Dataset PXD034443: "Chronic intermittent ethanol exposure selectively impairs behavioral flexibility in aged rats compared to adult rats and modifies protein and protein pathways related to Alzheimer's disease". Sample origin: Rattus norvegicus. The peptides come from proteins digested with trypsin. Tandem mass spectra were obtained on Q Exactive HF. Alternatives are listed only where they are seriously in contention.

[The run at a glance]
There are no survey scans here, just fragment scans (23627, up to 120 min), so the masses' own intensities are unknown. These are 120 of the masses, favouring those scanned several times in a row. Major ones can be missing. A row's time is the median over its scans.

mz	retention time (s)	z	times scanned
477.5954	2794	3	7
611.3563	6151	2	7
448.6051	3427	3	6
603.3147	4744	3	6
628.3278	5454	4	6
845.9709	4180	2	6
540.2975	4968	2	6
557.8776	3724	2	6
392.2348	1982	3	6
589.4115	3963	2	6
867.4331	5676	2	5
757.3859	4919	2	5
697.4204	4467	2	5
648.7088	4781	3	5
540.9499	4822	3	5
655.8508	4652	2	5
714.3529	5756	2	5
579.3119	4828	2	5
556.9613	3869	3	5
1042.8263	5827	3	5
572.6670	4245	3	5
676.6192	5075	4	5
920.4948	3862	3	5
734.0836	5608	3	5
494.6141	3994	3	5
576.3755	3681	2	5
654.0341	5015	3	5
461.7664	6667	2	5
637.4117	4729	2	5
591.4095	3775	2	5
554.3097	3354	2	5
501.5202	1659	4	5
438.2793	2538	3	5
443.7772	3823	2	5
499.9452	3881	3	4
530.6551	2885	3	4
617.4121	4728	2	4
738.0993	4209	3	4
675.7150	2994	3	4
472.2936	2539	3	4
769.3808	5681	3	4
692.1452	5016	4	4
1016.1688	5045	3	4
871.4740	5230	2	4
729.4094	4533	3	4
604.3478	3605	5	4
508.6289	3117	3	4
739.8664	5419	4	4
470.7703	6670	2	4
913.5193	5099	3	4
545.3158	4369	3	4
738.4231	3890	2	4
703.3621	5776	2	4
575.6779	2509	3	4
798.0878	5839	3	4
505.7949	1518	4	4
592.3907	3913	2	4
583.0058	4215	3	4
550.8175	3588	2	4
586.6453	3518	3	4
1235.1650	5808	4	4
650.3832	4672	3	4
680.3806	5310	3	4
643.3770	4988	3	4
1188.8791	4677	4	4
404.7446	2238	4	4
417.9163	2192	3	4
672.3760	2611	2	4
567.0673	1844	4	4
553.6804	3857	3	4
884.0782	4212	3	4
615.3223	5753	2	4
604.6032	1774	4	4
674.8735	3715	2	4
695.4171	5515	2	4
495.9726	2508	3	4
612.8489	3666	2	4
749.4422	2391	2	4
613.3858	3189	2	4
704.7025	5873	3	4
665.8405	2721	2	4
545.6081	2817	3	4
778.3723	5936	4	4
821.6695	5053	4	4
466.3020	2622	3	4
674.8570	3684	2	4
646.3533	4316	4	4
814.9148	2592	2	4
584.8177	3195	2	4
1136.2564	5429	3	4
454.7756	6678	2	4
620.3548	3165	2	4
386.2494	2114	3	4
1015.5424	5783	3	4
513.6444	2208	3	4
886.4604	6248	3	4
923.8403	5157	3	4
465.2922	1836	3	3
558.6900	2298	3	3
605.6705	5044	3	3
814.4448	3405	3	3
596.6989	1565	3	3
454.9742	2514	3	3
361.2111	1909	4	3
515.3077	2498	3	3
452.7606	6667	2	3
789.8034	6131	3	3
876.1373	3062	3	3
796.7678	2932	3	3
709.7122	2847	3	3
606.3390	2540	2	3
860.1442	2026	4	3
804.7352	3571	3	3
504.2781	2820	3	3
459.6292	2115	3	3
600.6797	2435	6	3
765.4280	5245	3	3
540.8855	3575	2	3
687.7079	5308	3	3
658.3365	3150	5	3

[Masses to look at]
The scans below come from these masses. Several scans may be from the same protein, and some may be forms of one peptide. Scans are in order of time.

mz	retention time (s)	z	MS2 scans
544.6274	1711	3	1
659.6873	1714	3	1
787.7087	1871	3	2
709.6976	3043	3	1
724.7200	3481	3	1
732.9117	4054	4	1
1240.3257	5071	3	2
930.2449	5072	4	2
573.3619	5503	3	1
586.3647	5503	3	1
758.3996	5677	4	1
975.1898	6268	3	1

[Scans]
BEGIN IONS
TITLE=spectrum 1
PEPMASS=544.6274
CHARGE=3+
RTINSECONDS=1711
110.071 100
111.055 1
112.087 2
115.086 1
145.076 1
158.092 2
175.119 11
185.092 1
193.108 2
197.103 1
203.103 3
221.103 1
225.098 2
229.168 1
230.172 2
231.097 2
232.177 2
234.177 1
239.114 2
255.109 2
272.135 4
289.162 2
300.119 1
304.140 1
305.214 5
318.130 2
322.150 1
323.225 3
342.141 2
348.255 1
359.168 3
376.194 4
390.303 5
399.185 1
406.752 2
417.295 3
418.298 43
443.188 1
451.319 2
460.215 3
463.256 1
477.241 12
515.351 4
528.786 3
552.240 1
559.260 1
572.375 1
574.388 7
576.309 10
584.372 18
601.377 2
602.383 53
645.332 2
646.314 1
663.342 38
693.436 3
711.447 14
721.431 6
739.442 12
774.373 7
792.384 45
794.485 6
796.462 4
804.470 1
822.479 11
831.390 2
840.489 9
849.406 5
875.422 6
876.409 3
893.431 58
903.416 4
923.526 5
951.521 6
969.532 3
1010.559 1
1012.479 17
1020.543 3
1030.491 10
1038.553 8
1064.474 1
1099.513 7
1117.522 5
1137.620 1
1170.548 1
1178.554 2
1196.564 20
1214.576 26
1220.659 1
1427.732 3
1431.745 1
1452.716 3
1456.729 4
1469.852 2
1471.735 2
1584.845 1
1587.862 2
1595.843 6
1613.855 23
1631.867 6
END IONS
What each peak is: 175.119 [y1 +R]; 289.162 [y2 +N]; 376.194 [y3 +S]; 477.241 [y4 +T]; 576.309 [y5 +V]; 663.342 [y6 +S]; 792.384 [y7 +E]; 893.431 [y8 +T]; 1030.491 [y9 +H]; 1117.522 [y10 +S]; 559.260 [y10^2]; 1214.576 [y11 +P]; 418.298 [b1 +[+304.2071]-L]; 515.351 [b2 +P]; 602.383 [b3 +S]; 739.442 [b4 +H]; 840.489 [b5 +T]; 969.532 [b6 +E]; 528.786 [b7^2 +S]; 158.092 [y1-NH3]; 272.135 [y2-NH3]; 359.168 [y3-NH3]; 460.215 [y4-NH3]; 645.332 [y6-H2O]; 646.314 [y6-NH3]; 774.373 [y7-H2O]; 875.422 [y8-H2O]; 876.409 [y8-NH3]; 1012.479 [y9-H2O]; 1099.513 [y10-H2O]; 1196.564 [y11-H2O]; 584.372 [b3-H2O]; 721.431 [b4-H2O]; 822.479 [b5-H2O]; 951.521 [b6-H2O]; 1038.553 [b7-H2O]; 1137.620 [b8-H2O]; 390.303 [a1]; 574.388 [a3]; 711.447 [a4]; 1631.867 [parent]; 185.092 [int(PS)]; 197.103 [int(SH-CO)]; 203.103 [int(TE-CO)]; 221.103 [int(HT-H2O)]; 225.098 [int(SH)]; 231.097 [int(TE)]; 239.114 [int(HT)]; 300.119 [int(TES-H2O)]; 304.140 [int(PSH-H2O)]; 318.130 [int(TES)]; 322.150 [int(PSH)]; 552.240 [int(PSHTE)]; 110.071 [immonium H]; 112.087 [immonium R-NH3]; 305.214 [whole tag]
Putative peptide: [+304.2071]-LPSHTESVTSNR, probability 99%

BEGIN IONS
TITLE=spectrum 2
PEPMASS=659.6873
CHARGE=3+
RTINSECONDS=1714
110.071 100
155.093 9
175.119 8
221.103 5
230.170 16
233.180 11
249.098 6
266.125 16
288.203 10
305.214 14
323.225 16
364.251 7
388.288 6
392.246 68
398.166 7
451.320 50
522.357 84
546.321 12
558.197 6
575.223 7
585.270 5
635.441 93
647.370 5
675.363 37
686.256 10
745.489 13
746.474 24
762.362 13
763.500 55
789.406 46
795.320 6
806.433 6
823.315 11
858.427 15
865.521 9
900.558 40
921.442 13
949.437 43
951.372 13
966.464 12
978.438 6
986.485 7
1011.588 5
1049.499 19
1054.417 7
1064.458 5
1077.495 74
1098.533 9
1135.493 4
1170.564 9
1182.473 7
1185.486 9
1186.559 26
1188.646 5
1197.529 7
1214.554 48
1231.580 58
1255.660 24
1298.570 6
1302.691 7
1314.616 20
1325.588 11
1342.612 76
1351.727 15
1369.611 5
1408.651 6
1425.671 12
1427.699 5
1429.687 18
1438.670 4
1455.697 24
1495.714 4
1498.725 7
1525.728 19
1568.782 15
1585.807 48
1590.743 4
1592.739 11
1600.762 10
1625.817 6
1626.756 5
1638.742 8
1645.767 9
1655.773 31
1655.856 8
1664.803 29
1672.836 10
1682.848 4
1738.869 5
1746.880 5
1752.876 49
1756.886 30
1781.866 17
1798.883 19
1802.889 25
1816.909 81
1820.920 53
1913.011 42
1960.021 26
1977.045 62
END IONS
What each peak is: 451.320 [y1 +K[+304.2071]]; 522.357 [y2 +A]; 635.441 [y3 +L]; 763.500 [y4 +Q]; 900.558 [y5 +H]; 1188.646 [y7 +C[+57.0215]Q]; 1302.691 [y8 +N]; 1585.807 [y11 +PGE]; 392.246 [b1 +[+304.2071]-S]; 546.321 [b3 +PG]; 675.363 [b4 +E]; 789.406 [b5 +N]; 949.437 [b6 +C[+57.0215]]; 1077.495 [b7 +Q]; 1214.554 [b8 +H]; 1342.612 [b9 +Q]; 1455.697 [b10 +L]; 745.489 [y4-H2O]; 746.474 [y4-NH3]; 1011.588 [y6-NH3]; 1568.782 [y11-NH3]; 1197.529 [b8-NH3]; 1325.588 [b9-NH3]; 1438.670 [b10-NH3]; 364.251 [a1]; 647.370 [a4]; 921.442 [a6]; 1049.499 [a7]; 1186.559 [a8]; 1314.616 [a9]; 1427.699 [a10]; 1977.045 [parent]; 266.125 [int(QH)]; 398.166 [int(PGEN)]; 558.197 [int(PGENC[+57.0215])]; 686.256 [int(PGENC[+57.0215]Q)]; 110.071 [immonium H]; 305.214 [whole tag]
Putative peptide: [+304.2071]-SPGENC[+57.0215]QHQLAK[+304.2071], probability 99%

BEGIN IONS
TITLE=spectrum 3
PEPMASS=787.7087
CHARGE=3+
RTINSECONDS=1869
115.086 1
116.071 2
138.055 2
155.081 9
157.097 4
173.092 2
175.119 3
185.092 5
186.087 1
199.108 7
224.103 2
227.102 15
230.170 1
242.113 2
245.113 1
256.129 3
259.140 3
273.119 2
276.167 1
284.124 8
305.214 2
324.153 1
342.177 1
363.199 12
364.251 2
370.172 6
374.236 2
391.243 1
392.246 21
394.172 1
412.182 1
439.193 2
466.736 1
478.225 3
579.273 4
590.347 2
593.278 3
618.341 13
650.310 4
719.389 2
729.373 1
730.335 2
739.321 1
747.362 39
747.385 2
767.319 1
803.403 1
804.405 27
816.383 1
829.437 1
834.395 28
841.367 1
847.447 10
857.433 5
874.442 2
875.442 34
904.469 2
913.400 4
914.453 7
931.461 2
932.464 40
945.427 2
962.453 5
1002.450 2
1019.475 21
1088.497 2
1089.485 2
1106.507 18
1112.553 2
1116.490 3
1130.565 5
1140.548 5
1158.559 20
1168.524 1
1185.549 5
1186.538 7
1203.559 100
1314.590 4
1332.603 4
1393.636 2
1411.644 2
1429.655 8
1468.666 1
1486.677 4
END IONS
What each peak is: 175.119 [y1 +R]; 276.167 [y2 +T]; 363.199 [y3 +S]; 478.225 [y4 +D]; 579.273 [y5 +T]; 650.310 [y6 +A]; 747.362 [y7 +P]; 834.395 [y8 +S]; 962.453 [y9 +Q]; 1019.475 [y10 +G]; 1106.507 [y11 +S]; 1203.559 [y12 +P]; 1332.603 [y13 +E]; 1429.655 [y14 +P]; 1486.677 [y15 +G]; 392.246 [b1 +[+304.2071]-S]; 618.341 [b3 +PE]; 747.385 [b4 +E]; 804.405 [b5 +G]; 875.442 [b6 +A]; 932.464 [b7 +G]; 1158.559 [b9 +PE]; 259.140 [y2-NH3]; 730.335 [y7-NH3]; 816.383 [y8-H2O]; 945.427 [y9-NH3]; 1002.450 [y10-NH3]; 1088.497 [y11-H2O]; 1089.485 [y11-NH3]; 1185.549 [y12-H2O]; 1186.538 [y12-NH3]; 593.278 [y12-H2O^2]; 1314.590 [y13-H2O]; 1411.644 [y14-H2O]; 1468.666 [y15-H2O]; 729.373 [b4-H2O]; 857.433 [b6-H2O]; 914.453 [b7-H2O]; 1140.548 [b9-H2O]; 364.251 [a1]; 590.347 [a3]; 719.389 [a4]; 847.447 [a6]; 904.469 [a7]; 1130.565 [a9]; 155.081 [int(GP)]; 157.097 [int(PS-CO)]; 173.092 [int(AT)]; 185.092 [int(PS)]; 186.087 [int(GQ)]; 199.108 [int(PE-CO)]; 224.103 [int(PSG-H2O)]; 227.102 [int(PE)]; 242.113 [int(PSG)]; 256.129 [int(SPA)]; 273.119 [int(SGQ)]; 284.124 [int(GPE)]; 324.153 [int(PEP)]; 370.172 [int(PSGQ)]; 305.214 [whole tag]
Putative peptide: [+304.2071]-SPEEGAGPEPSGQSPATDSTR, probability 99%

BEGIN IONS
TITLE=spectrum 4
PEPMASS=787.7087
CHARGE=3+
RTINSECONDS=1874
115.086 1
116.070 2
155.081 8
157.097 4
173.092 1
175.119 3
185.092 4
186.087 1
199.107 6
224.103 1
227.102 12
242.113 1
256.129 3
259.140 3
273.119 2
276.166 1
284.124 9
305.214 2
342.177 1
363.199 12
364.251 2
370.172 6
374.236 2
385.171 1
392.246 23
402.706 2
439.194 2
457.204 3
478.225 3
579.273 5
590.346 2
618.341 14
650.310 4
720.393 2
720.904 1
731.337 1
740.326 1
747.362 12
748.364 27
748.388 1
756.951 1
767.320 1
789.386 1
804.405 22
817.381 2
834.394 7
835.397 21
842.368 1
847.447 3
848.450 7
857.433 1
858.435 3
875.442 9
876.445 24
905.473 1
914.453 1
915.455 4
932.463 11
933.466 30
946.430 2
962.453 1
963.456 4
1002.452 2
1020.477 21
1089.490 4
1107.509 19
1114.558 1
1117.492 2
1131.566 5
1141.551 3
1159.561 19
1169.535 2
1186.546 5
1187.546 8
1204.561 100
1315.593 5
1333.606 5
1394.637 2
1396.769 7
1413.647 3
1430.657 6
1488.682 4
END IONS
The same precursor as scan 3 and at about the same time. Shared peaks include that scan's y2, y3, y4, y5, y6, y7, y8 and y9.
What each peak is: 175.119 [y1 +R]; 276.166 [y2 +T]; 363.199 [y3 +S]; 478.225 [y4 +D]; 579.273 [y5 +T]; 650.310 [y6 +A]; 747.362 [y7 +P]; 834.394 [y8 +S]; 962.453 [y9 +Q]; 392.246 [b1 +[+304.2071]-S]; 618.341 [b3 +PE]; 804.405 [b5 +EG]; 875.442 [b6 +A]; 932.463 [b7 +G]; 259.140 [y2-NH3]; 1002.452 [y10-NH3]; 1089.490 [y11-NH3]; 857.433 [b6-H2O]; 914.453 [b7-H2O]; 364.251 [a1]; 590.346 [a3]; 847.447 [a6]; 186.087 [int(GAG)]; 224.103 [int(PSG-H2O)]; 242.113 [int(PSG)]; 256.129 [int(SPA)]; 273.119 [int(SGQ)]; 284.124 [int(GPE)]; 370.172 [int(PSGQ)]; 385.171 [int(PATD)]; 457.204 [int(PSGQS)]; 305.214 [whole tag]
Putative peptide: [+304.2071]-SPEEGAGPEPSGQSPATDSTR, probability 99%

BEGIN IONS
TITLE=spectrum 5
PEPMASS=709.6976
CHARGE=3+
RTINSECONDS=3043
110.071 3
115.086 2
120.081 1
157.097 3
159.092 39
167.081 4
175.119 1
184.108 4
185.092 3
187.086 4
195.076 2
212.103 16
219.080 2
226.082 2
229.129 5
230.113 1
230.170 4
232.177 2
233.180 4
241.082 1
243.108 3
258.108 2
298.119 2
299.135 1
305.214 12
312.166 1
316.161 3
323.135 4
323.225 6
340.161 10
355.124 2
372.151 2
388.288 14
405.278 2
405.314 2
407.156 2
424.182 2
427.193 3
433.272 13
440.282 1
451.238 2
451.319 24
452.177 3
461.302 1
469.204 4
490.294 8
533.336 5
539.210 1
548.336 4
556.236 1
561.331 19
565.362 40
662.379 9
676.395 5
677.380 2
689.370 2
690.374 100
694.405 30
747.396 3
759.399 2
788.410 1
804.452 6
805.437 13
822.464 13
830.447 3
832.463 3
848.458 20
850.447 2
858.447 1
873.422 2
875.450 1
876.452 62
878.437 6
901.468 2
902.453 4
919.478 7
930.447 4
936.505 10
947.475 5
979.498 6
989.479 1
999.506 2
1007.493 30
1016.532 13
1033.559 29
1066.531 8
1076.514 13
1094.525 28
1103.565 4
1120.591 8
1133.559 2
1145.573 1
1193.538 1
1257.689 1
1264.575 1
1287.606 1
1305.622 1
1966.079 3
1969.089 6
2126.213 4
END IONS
What each peak is: 451.319 [y1 +K[+304.2071]]; 565.362 [y2 +N]; 694.405 [y3 +E]; 822.464 [y4 +Q]; 936.505 [y5 +N]; 1033.559 [y6 +P]; 1120.591 [y7 +S]; 433.272 [b1 +[+304.2071]-Q]; 490.294 [b2 +G]; 561.331 [b3 +A]; 690.374 [b4 +E]; 876.452 [b5 +W]; 1007.493 [b6 +M]; 1094.525 [b7 +S]; 1305.622 [b9 +PN]; 548.336 [y2-NH3]; 676.395 [y3-H2O]; 677.380 [y3-NH3]; 804.452 [y4-H2O]; 805.437 [y4-NH3]; 919.478 [y5-NH3]; 1016.532 [y6-NH3]; 1103.565 [y7-NH3]; 858.447 [b5-H2O]; 989.479 [b6-H2O]; 1076.514 [b7-H2O]; 1287.606 [b9-H2O]; 405.278 [a1]; 533.336 [a3]; 662.379 [a4]; 848.458 [a5]; 979.498 [a6]; 1066.531 [a7]; 157.097 [int(SP-CO)]; 167.081 [int(SP-H2O)]; 184.108 [int(PN-CO)]; 185.092 [int(SP)]; 212.103 [int(PN)]; 219.080 [int(MS)]; 230.113 [int(QE-CO)]; 243.108 [int(NQ)]; 258.108 [int(QE)]; 299.135 [int(SPN)]; 340.161 [int(PNQ)]; 372.151 [int(NQE)]; 427.193 [int(SPNQ)]; 469.204 [int(PNQE)]; 159.092 [immonium W]; 305.214 [whole tag]
Putative peptide: [+304.2071]-QGAEWMSPNQENK[+304.2071], probability 99%

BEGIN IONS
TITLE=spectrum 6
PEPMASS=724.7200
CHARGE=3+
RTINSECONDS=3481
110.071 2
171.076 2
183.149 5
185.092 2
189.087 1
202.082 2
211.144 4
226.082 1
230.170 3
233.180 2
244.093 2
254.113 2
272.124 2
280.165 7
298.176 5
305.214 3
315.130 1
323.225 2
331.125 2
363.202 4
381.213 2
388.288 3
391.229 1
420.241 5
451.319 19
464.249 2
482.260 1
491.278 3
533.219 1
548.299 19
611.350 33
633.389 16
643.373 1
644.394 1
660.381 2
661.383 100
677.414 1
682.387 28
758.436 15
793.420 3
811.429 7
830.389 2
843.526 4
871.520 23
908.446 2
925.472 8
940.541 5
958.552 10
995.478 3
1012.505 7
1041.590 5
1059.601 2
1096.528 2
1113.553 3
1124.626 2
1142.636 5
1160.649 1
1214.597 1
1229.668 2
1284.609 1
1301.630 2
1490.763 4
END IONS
What each peak is: 451.319 [y1 +K[+304.2071]]; 611.350 [y2 +C[+57.0215]]; 682.387 [y3 +A]; 811.429 [y4 +E]; 925.472 [y5 +N]; 1012.505 [y6 +S]; 1113.553 [y7 +T]; 1214.597 [y8 +T]; 1301.630 [y9 +S]; 420.241 [b1 +[+304.2071]-D]; 491.278 [b2 +A]; 548.299 [b3 +G]; 661.383 [b4 +L]; 758.436 [b5 +P]; 871.520 [b6 +L]; 958.552 [b7 +S]; 1059.601 [b8 +T]; 1160.649 [b9 +T]; 1490.763 [b12 +SNE]; 793.420 [y4-H2O]; 908.446 [y5-NH3]; 995.478 [y6-NH3]; 1096.528 [y7-NH3]; 1284.609 [y9-NH3]; 643.373 [b4-H2O]; 940.541 [b7-H2O]; 1041.590 [b8-H2O]; 1142.636 [b9-H2O]; 1229.668 [b10-H2O]; 633.389 [a4]; 843.526 [a6]; 171.076 [int(ST-H2O)]; 183.149 [int(LP-CO)]; 189.087 [int(ST)]; 202.082 [int(SN)]; 211.144 [int(LP)]; 226.082 [int(NE-H2O)]; 244.093 [int(NE)]; 280.165 [int(PLS-H2O)]; 298.176 [int(PLS)]; 315.130 [int(NEA)]; 331.125 [int(SNE)]; 305.214 [whole tag]
Putative peptide: [+304.2071]-DAGLPLSTTSNEAC[+57.0215]K[+304.2071], probability 99%

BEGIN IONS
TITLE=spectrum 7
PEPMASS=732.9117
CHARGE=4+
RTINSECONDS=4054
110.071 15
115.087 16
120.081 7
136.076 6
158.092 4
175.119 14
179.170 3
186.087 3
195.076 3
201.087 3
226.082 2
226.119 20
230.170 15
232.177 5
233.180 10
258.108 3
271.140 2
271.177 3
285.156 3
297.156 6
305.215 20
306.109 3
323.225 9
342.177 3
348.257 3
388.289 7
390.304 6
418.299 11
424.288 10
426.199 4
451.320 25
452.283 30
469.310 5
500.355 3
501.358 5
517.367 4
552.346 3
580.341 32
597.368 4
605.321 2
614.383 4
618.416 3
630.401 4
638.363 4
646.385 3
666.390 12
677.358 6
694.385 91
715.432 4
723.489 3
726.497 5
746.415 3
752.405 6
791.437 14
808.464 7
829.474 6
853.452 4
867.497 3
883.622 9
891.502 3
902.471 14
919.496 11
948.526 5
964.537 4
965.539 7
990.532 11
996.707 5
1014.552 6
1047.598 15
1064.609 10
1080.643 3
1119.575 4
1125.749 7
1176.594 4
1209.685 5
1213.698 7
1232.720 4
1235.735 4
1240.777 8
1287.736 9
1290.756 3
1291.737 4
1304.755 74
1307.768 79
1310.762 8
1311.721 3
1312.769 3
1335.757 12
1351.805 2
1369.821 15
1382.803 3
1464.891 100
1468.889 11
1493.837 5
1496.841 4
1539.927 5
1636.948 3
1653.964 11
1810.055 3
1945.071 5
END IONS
What each peak is: 451.320 [y1 +K[+304.2071]]; 883.622 [y2 +K[+304.2071]]; 996.707 [y3 +I]; 1125.749 [y4 +E]; 1240.777 [y5 +D]; 1369.821 [y6 +E]; 1468.889 [y7 +V]; 1539.927 [y8 +A]; 1653.964 [y9 +N]; 1810.055 [y11 +GV]; 452.283 [b1 +[+304.2071]-F]; 580.341 [b2 +Q]; 694.385 [b3 +N]; 791.437 [b4 +P]; 919.496 [b5 +Q]; 990.532 [b6 +A]; 1119.575 [b7 +E]; 1176.594 [b8 +G]; 1351.805 [y6-H2O]; 1636.948 [y9-NH3]; 677.358 [b3-NH3]; 902.471 [b5-NH3]; 424.288 [a1]; 552.346 [a2]; 666.390 [a3]; 891.502 [a5]; 258.108 [int(AEG)]; 271.140 [int(GVN)]; 285.156 [int(VNA)]; 297.156 [int(PQA)]; 342.177 [int(GVNA)]; 426.199 [int(PQAE)]; 120.081 [immonium F]; 305.215 [whole tag]
Putative peptide: [+304.2071]-FQNPQAEGVNAVEDEIK[+304.2071]K[+304.2071], probability 99%

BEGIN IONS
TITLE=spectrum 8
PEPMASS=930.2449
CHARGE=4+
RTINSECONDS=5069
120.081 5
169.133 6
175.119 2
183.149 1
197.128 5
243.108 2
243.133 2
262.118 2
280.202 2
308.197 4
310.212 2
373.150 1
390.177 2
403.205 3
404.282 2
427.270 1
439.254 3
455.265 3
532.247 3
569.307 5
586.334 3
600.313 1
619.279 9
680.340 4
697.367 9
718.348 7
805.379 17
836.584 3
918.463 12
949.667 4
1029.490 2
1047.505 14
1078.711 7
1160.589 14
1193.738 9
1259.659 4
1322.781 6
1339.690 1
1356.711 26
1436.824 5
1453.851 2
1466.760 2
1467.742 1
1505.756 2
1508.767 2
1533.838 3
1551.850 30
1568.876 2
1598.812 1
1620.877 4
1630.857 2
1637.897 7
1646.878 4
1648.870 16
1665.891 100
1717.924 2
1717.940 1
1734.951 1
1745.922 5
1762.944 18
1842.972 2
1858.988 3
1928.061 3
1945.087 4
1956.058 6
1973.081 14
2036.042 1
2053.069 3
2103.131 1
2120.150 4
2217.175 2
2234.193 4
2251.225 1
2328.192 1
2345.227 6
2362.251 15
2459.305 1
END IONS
What each peak is: 175.119 [y1 +R]; 403.205 [y3 +NN]; 532.247 [y4 +E]; 619.279 [y5 +S]; 718.348 [y6 +V]; 805.379 [y7 +S]; 918.463 [y8 +L]; 1047.505 [y9 +E]; 1160.589 [y10 +I]; 1259.659 [y11 +V]; 1356.711 [y12 +P]; 1598.812 [y14 +NQ]; 2053.069 [y18]; 404.282 [b1 +[+304.2071]-V]; 836.584 [b2 +K[+304.2071]]; 949.667 [b3 +L]; 1078.711 [b4 +E]; 1193.738 [b5 +D]; 1322.781 [b6 +E]; 1436.824 [b7 +N]; 1551.850 [b8 +D]; 1665.891 [b9 +N]; 1762.944 [b10 +P]; 1973.081 [b12 +PI]; 2120.150 [b13 +F]; 2234.193 [b14 +N]; 2362.251 [b15 +Q]; 2459.305 [b16 +P]; 1029.490 [y9-H2O]; 1339.690 [y12-NH3]; 1466.760 [y13-H2O]; 1467.742 [y13-NH3]; 2036.042 [y18-NH3]; 1533.838 [b8-H2O]; 1648.870 [b9-NH3]; 1745.922 [b10-NH3]; 1842.972 [b11-NH3]; 1956.058 [b12-NH3]; 2103.131 [b13-NH3]; 2217.175 [b14-NH3]; 2345.227 [b15-NH3]; 1637.897 [a9]; 1734.951 [a10]; 1945.087 [a12]; 169.133 [int(PV-CO)]; 197.128 [int(PV)]; 243.108 [int(NQ)]; 243.133 [int(LE)]; 262.118 [int(FN)]; 308.197 [int(PPI)]; 310.212 [int(PVI)]; 390.177 [int(FNQ)]; 439.254 [int(PVIE)]; 455.265 [int(PPIF)]; 569.307 [int(PPIFN)]; 600.313 [int(PIFNQ)]; 697.367 [int(PPIFNQ)]; 120.081 [immonium F]
Putative peptide: [+304.2071]-VK[+304.2071]LEDENDNPPIFNQPVIELSVSENNR, probability 99%

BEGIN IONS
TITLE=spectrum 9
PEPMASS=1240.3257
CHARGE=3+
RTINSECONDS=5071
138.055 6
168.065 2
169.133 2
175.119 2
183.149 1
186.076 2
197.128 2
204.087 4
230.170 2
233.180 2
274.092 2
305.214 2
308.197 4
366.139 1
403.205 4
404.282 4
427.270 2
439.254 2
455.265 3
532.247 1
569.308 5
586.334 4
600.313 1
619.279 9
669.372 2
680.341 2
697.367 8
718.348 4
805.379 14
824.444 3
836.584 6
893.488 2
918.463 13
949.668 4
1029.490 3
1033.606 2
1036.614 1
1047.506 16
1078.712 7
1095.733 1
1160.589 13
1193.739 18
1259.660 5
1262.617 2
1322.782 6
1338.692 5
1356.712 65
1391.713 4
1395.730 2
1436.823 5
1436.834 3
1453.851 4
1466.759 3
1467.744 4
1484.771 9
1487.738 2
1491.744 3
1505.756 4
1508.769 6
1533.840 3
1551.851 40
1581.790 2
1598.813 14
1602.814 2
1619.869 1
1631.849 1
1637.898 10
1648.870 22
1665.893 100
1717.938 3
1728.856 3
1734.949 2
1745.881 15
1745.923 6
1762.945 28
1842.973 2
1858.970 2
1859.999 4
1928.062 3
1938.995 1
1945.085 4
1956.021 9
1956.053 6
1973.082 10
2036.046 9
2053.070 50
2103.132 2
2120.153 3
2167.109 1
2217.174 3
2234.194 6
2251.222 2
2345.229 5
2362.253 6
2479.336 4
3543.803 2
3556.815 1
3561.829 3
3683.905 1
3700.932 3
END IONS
What each peak is: 175.119 [y1 +R]; 403.205 [y3 +NN]; 532.247 [y4 +E]; 619.279 [y5 +S]; 718.348 [y6 +V]; 805.379 [y7 +S]; 918.463 [y8 +L]; 1047.506 [y9 +E]; 1160.589 [y10 +I]; 1259.660 [y11 +V]; 1356.712 [y12 +P]; 1484.771 [y13 +Q]; 1598.813 [y14 +N]; 1745.881 [y15 +F]; 1858.970 [y16 +I]; 1956.021 [y17 +P]; 2053.070 [y18 +P]; 2167.109 [y19 +N]; 404.282 [b1 +[+304.2071]-V]; 836.584 [b2 +K[+304.2071]]; 949.668 [b3 +L]; 1078.712 [b4 +E]; 1193.739 [b5 +D]; 1322.782 [b6 +E]; 1436.823 [b7 +N]; 1551.851 [b8 +D]; 1665.893 [b9 +N]; 1762.945 [b10 +P]; 1859.999 [b11 +P]; 1973.082 [b12 +I]; 2120.153 [b13 +F]; 2234.194 [b14 +N]; 2362.253 [b15 +Q]; 1029.490 [y9-H2O]; 1338.692 [y12-H2O]; 1466.759 [y13-H2O]; 1467.744 [y13-NH3]; 1581.790 [y14-NH3]; 1728.856 [y15-NH3]; 1938.995 [y17-NH3]; 2036.046 [y18-NH3]; 1533.840 [b8-H2O]; 1648.870 [b9-NH3]; 824.444 [b9-H2O^2]; 1745.923 [b10-NH3]; 1842.973 [b11-NH3]; 1956.053 [b12-NH3]; 2103.132 [b13-NH3]; 2217.174 [b14-NH3]; 2345.229 [b15-NH3]; 1637.898 [a9]; 1734.949 [a10]; 1945.085 [a12]; 169.133 [int(PV-CO)]; 197.128 [int(PV)]; 308.197 [int(PPI)]; 439.254 [int(PVIE)]; 455.265 [int(PPIF)]; 569.308 [int(PPIFN)]; 600.313 [int(PIFNQ)]; 697.367 [int(PPIFNQ)]; 305.214 [whole tag]
Putative peptide: [+304.2071]-VK[+304.2071]LEDENDNPPIFNQPVIELSVSENNR isolated at M+1, probability 99%

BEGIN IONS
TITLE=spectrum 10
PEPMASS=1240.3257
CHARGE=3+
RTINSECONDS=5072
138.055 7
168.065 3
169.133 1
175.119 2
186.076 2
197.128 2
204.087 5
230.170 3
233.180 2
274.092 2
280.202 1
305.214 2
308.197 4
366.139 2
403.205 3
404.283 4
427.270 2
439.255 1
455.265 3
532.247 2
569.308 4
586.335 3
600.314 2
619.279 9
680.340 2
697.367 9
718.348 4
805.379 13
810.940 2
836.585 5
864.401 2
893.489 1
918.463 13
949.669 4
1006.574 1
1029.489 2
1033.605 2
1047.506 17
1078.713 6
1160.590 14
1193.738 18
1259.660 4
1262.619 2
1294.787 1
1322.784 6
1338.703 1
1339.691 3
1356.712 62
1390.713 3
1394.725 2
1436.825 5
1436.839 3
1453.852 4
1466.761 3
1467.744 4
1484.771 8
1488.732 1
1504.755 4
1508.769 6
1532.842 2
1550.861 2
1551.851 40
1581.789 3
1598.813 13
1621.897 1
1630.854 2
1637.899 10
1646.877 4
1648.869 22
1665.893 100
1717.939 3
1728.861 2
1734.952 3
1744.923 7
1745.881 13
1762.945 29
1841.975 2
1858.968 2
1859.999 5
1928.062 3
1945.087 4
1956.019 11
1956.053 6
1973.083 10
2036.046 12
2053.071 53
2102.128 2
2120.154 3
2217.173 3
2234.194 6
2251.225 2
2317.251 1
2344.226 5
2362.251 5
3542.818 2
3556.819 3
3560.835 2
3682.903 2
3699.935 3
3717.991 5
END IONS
What each peak is: 175.119 [y1 +R]; 403.205 [y3 +NN]; 532.247 [y4 +E]; 619.279 [y5 +S]; 718.348 [y6 +V]; 805.379 [y7 +S]; 918.463 [y8 +L]; 1047.506 [y9 +E]; 1160.590 [y10 +I]; 1259.660 [y11 +V]; 1356.712 [y12 +P]; 1484.771 [y13 +Q]; 1598.813 [y14 +N]; 1745.881 [y15 +F]; 1858.968 [y16 +I]; 1956.019 [y17 +P]; 2053.071 [y18 +P]; 404.283 [b1 +[+304.2071]-V]; 836.585 [b2 +K[+304.2071]]; 949.669 [b3 +L]; 1078.713 [b4 +E]; 1193.738 [b5 +D]; 1322.784 [b6 +E]; 1436.825 [b7 +N]; 1551.851 [b8 +D]; 1665.893 [b9 +N]; 1762.945 [b10 +P]; 1859.999 [b11 +P]; 1973.083 [b12 +I]; 2120.154 [b13 +F]; 2234.194 [b14 +N]; 2362.251 [b15 +Q]; 1029.489 [y9-H2O]; 1338.703 [y12-H2O]; 1339.691 [y12-NH3]; 1466.761 [y13-H2O]; 1467.744 [y13-NH3]; 1581.789 [y14-NH3]; 1728.861 [y15-NH3]; 2036.046 [y18-NH3]; 1648.869 [b9-NH3]; 1744.923 [b10-H2O]; 1841.975 [b11-H2O]; 1956.053 [b12-NH3]; 2102.128 [b13-H2O]; 2217.173 [b14-NH3]; 2344.226 [b15-H2O]; 1294.787 [a6]; 1637.899 [a9]; 1734.952 [a10]; 1945.087 [a12]; 169.133 [int(PV-CO)]; 197.128 [int(PV)]; 308.197 [int(PPI)]; 439.255 [int(PVIE)]; 455.265 [int(PPIF)]; 569.308 [int(PPIFN)]; 600.314 [int(PIFNQ)]; 697.367 [int(PPIFNQ)]; 305.214 [whole tag]
Putative peptide: [+304.2071]-VK[+304.2071]LEDENDNPPIFNQPVIELSVSENNR isolated at M+1, probability 99%

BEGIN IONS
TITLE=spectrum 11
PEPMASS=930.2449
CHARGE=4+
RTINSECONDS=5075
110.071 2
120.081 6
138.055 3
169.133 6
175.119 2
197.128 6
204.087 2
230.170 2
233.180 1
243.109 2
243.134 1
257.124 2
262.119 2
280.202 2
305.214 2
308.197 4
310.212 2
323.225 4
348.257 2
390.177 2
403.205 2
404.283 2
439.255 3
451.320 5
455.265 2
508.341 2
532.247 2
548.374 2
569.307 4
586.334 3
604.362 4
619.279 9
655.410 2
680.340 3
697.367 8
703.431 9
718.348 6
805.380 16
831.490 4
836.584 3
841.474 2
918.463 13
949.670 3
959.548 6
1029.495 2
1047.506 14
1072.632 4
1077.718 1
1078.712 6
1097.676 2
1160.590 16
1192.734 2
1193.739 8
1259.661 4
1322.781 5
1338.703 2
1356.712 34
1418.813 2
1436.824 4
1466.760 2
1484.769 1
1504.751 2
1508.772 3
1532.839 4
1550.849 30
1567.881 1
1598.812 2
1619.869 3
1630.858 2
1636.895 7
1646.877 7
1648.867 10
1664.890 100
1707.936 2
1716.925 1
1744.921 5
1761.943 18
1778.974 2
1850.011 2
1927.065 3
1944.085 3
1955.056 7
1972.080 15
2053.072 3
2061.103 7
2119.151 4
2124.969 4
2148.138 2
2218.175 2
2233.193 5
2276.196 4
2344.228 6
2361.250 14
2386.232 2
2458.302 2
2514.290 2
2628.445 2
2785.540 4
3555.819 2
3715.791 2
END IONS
The same precursor as scan 8 and at about the same time. The peaks in common include scan 8's y7, y8, y9, y10, y11, y12, y14 and y18.
What each peak is: 175.119 [y1 +R]; 403.205 [y3 +NN]; 532.247 [y4 +E]; 619.279 [y5 +S]; 718.348 [y6 +V]; 805.380 [y7 +S]; 918.463 [y8 +L]; 1047.506 [y9 +E]; 1160.590 [y10 +I]; 1259.661 [y11 +V]; 1356.712 [y12 +P]; 1484.769 [y13 +Q]; 1598.812 [y14 +N]; 2053.072 [y18]; 404.283 [b1 +[+304.2071]-V]; 836.584 [b2 +K[+304.2071]]; 949.670 [b3 +L]; 1078.712 [b4 +E]; 1193.739 [b5 +D]; 1322.781 [b6 +E]; 1436.824 [b7 +N]; 1029.495 [y9-H2O]; 1338.703 [y12-H2O]; 1466.760 [y13-H2O]; 1418.813 [b7-H2O]; 1648.867 [b9-NH3]; 1744.921 [b10-H2O]; 1955.056 [b12-H2O]; 2344.228 [b15-H2O]; 308.197 [int(PPI)]; 310.212 [int(PVI)]; 390.177 [int(FNQ)]; 439.255 [int(PVIE)]; 455.265 [int(PPIF)]; 569.307 [int(PPIFN)]; 697.367 [int(PPIFNQ)]; 120.081 [immonium F]; 305.214 [whole tag]
Putative peptide: [+304.2071]-VK[+304.2071]LEDENDNPPIFNQPVIELSVSENNR, probability 99%

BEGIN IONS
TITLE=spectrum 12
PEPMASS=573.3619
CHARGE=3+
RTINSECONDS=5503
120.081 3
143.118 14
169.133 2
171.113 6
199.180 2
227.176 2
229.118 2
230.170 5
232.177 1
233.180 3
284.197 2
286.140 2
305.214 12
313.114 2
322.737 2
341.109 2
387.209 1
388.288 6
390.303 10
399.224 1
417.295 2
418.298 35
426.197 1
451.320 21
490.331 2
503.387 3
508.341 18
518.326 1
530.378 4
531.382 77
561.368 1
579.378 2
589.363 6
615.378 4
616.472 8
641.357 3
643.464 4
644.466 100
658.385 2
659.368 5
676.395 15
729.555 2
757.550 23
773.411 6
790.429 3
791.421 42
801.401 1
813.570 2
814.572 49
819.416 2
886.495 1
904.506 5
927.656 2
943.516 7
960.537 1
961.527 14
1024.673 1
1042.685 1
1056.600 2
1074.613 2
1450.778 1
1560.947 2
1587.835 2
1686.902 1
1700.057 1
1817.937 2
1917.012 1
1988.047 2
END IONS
What each peak is: 451.320 [y1 +K[+304.2071]]; 508.341 [y2 +G]; 579.378 [y3 +A]; 676.395 [y4 +N[-17.0265]]; 791.421 [y5 +D]; 904.506 [y6 +L]; 961.527 [y7 +G]; 1074.613 [y8 +L]; 418.298 [b1 +[+304.2071]-I]; 531.382 [b2 +L]; 644.466 [b3 +L]; 757.550 [b4 +L]; 814.572 [b5 +G]; 927.656 [b6 +L]; 1042.685 [b7 +D]; 490.331 [y2-H2O]; 561.368 [y3-H2O]; 658.385 [y4-H2O]; 659.368 [y4-NH3]; 773.411 [y5-H2O]; 387.209 [y5-H2O^2]; 886.495 [y6-H2O]; 943.516 [y7-H2O]; 1056.600 [y8-H2O]; 1024.673 [b7-H2O]; 390.303 [a1]; 503.387 [a2]; 616.472 [a3]; 729.555 [a4]; 143.118 [int(LG-CO)]; 171.113 [int(LG)]; 199.180 [int(LL-CO)]; 227.176 [int(LL)]; 229.118 [int(LD)]; 284.197 [int(LLG)]; 286.140 [int(GLD)]; 341.109 [int(DN[-17.0265]AG)]; 399.224 [int(LGLD)]; 305.214 [whole tag]
Putative peptide: [+304.2071]-ILLLGLDN[-17.0265]AGK[+304.2071], probability 80%; [+304.2071]-ILILGLDN[-17.0265]AGK[+304.2071], probability 10%
Leucine and isoleucine cannot be told apart here.

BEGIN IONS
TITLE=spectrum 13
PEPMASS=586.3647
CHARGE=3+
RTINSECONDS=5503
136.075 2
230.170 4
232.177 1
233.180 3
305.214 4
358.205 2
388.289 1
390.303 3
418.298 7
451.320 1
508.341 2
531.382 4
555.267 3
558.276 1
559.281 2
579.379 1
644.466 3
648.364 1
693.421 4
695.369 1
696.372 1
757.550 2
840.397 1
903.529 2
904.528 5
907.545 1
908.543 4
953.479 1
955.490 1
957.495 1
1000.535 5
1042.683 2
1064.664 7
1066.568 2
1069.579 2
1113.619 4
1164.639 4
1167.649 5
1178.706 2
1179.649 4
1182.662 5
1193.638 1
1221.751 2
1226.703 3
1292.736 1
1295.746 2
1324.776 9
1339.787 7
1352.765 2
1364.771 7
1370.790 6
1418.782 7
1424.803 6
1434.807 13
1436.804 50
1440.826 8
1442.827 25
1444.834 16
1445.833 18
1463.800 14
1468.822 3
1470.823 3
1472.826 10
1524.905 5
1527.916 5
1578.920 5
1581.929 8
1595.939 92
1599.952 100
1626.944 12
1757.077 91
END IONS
What each peak is: 451.320 [y1 +K[+304.2071]]; 508.341 [y2 +G]; 579.379 [y3 +A]; 693.421 [y4 +N]; 1000.535 [y7 +GLD[+21.9819]]; 1113.619 [y8 +L]; 1226.703 [y9 +L]; 1339.787 [y10 +L]; 418.298 [b1 +[+304.2071]-I]; 531.382 [b2 +L]; 644.466 [b3 +L]; 757.550 [b4 +L]; 1064.664 [b7 +GLD[+21.9819]]; 1178.706 [b8 +N]; 390.303 [a1]; 1757.077 [parent]; 305.214 [whole tag]
Putative peptide: [+304.2071]-ILLLGLDNAGK[+304.2071] + a sodium ion in place of a proton (+21.982 Da) (site open), probability 35%; other, probability 65%

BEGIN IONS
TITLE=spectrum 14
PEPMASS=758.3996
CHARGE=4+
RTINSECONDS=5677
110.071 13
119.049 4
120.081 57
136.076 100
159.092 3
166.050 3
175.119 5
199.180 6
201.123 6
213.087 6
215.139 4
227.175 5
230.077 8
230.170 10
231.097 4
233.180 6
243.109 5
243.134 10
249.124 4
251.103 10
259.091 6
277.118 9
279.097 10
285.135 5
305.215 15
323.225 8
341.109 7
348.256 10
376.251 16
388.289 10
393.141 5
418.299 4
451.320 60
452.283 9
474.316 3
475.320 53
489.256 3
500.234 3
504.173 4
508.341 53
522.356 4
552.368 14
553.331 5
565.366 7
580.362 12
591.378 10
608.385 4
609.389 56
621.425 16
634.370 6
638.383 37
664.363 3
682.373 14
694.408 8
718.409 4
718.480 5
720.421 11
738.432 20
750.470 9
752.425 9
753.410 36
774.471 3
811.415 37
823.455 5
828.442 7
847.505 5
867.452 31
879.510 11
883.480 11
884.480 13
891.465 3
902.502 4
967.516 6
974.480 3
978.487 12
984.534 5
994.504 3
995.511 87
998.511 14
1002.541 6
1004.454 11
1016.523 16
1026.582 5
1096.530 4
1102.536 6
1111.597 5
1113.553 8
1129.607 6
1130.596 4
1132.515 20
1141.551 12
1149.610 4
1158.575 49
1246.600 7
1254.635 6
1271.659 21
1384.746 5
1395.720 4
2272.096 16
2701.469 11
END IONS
What each peak is: 451.320 [y1 +K[+304.2071]]; 552.368 [y2 +T]; 609.389 [y3 +G]; 738.432 [y4 +E]; 1016.523 [y6 +DY]; 1129.607 [y7 +L]; 376.251 [b1 +[+304.2071]-A]; 475.320 [b2 +V]; 638.383 [b3 +Y]; 753.410 [b4 +D]; 867.452 [b5 +N]; 995.511 [b6 +Q]; 1158.575 [b7 +Y]; 1271.659 [b8 +L]; 1384.746 [b9 +L]; 591.378 [y3-H2O]; 720.421 [y4-H2O]; 883.480 [y5-H2O]; 998.511 [y6-H2O]; 1111.597 [y7-H2O]; 1130.596 [y17-H2O^2]; 978.487 [b6-NH3]; 1141.551 [b7-NH3]; 1254.635 [b8-NH3]; 348.256 [a1]; 967.516 [a6]; 199.180 [int(LL-CO)]; 201.123 [int(SL)]; 213.087 [int(ET-H2O)]; 215.139 [int(LE-CO)]; 227.175 [int(LL)]; 230.077 [int(DN)]; 231.097 [int(ET)]; 243.109 [int(NQ)]; 243.134 [int(LE)]; 251.103 [int(YD-CO)]; 279.097 [int(YD)]; 393.141 [int(YDN)]; 136.076 [immonium Y]; 305.215 [whole tag]
Putative peptide: [+304.2071]-AVYDNQYLLETSSLLDYEGTK[+304.2071], probability 99%

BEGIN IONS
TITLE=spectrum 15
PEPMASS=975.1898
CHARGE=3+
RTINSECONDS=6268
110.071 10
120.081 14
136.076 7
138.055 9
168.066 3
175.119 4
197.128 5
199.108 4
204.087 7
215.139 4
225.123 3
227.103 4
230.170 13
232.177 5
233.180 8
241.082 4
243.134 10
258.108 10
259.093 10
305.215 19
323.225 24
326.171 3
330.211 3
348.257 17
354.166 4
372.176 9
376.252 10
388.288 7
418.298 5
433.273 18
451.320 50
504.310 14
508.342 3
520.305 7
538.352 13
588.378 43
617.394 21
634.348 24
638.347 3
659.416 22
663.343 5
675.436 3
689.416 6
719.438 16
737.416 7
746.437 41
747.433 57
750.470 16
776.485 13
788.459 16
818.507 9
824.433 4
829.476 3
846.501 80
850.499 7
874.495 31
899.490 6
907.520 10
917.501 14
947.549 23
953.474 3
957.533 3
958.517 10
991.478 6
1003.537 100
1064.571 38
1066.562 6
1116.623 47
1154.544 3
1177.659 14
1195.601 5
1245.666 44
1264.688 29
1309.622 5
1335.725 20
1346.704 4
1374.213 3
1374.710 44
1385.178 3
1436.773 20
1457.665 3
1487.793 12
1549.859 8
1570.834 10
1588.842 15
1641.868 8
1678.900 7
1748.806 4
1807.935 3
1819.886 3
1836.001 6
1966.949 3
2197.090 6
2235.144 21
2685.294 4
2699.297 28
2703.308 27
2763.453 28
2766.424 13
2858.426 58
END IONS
What each peak is: 451.320 [y1 +K[+304.2071]]; 588.378 [y2 +H]; 659.416 [y3 +A]; 330.211 [y3^2]; 788.459 [y4 +E]; 917.501 [y5 +E]; 1064.571 [y6 +F]; 1177.659 [y7 +L]; 1264.688 [y8 +S]; 1335.725 [y9 +A]; 1436.773 [y10 +T]; 1549.859 [y11 +L]; 1678.900 [y12 +E]; 1807.935 [y13 +E]; 376.252 [b1 +[+304.2071]-A]; 504.310 [b2 +Q]; 617.394 [b3 +L]; 746.437 [b4 +E]; 874.495 [b5 +Q]; 1003.537 [b6 +E]; 1116.623 [b7 +L]; 1245.666 [b8 +E]; 1374.710 [b9 +E]; 1487.793 [b10 +L]; 1588.842 [b11 +T]; 899.490 [y5-H2O]; 1570.834 [b11-H2O]; 1641.868 [b12-H2O]; 348.257 [a1]; 846.501 [a5]; 197.128 [int(LT-H2O)]; 215.139 [int(LT)]; 225.123 [int(LE-H2O)]; 241.082 [int(EE-H2O)]; 243.134 [int(LE)]; 258.108 [int(EQ)]; 259.093 [int(EE)]; 354.166 [int(ELE-H2O)]; 372.176 [int(ELE)]; 110.071 [immonium H]; 120.081 [immonium F]; 305.215 [whole tag]
Putative peptide: [+304.2071]-AQLEQELEELTASLFEEAHK[+304.2071], probability 99%
Probable second peptide in the scan: [+304.2071]-TTTSEELEDMLESGNPAIFASGIIM[+15.9949]DSSISK[+304.2071], charge 4, m/z 975.24; its peaks: 538.352 [y2]; 824.433 [b5]; 953.474 [b6]; 1066.562 [b7]; 1195.601 [b8]

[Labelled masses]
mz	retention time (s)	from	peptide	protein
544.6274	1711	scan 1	[+304.2071]-LPSHTESVTSNR	Aak1
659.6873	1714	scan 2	[+304.2071]-SPGENC[+57.0215]QHQLAK[+304.2071]	Ttc38
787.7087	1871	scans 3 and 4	[+304.2071]-SPEEGAGPEPSGQSPATDSTR	Esyt1
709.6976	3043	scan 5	[+304.2071]-QGAEWMSPNQENK[+304.2071]	Pcdh9
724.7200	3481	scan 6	[+304.2071]-DAGLPLSTTSNEAC[+57.0215]K[+304.2071]	Ttc38
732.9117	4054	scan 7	[+304.2071]-FQNPQAEGVNAVEDEIK[+304.2071]K[+304.2071]	Aak1
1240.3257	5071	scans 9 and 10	[+304.2071]-VK[+304.2071]LEDENDNPPIFNQPVIELSVSENNR isolated at M+1	Pcdh9
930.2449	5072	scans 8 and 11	[+304.2071]-VK[+304.2071]LEDENDNPPIFNQPVIELSVSENNR	Pcdh9
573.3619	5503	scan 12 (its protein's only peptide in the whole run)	[+304.2071]-ILLLGLDN[-17.0265]AGK[+304.2071] (I or L uncertain)	Arl3 (or a close relative) (rests on one peptide)
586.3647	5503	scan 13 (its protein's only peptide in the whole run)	[+304.2071]-ILLLGLDNAGK[+304.2071] and a sodium ion in place of a proton (+21.982 Da), position not fixed by the fragments (only a guess)	Arl3 (or a close relative), if the peptide is right (rests on one peptide)
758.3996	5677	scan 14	[+304.2071]-AVYDNQYLLETSSLLDYEGTK[+304.2071]	Pcdh9
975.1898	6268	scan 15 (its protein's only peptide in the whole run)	[+304.2071]-AQLEQELEELTASLFEEAHK[+304.2071]	Rab3il1 (rests on one peptide)

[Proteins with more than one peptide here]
- Scans 1 and 7: 2 peptides of AP2-associated protein kinase 1 (Aak1, P0C1X8). These scans cover residues 202-219 and 845-856 of its 962 residues.
- Scans 2 and 6: 2 peptides of Tetratricopeptide repeat protein 38 (Ttc38, D4ACL2). These scans cover residues 58-72 and 405-416 of its 512 residues.
- Scans 5, 8, 9, 10, 11 and 14: 3 peptides of Protocadherin 9 (Pcdh9, A0A8I5ZK96). These scans cover residues 413-433, 457-483 and 852-864 of its 1237 residues.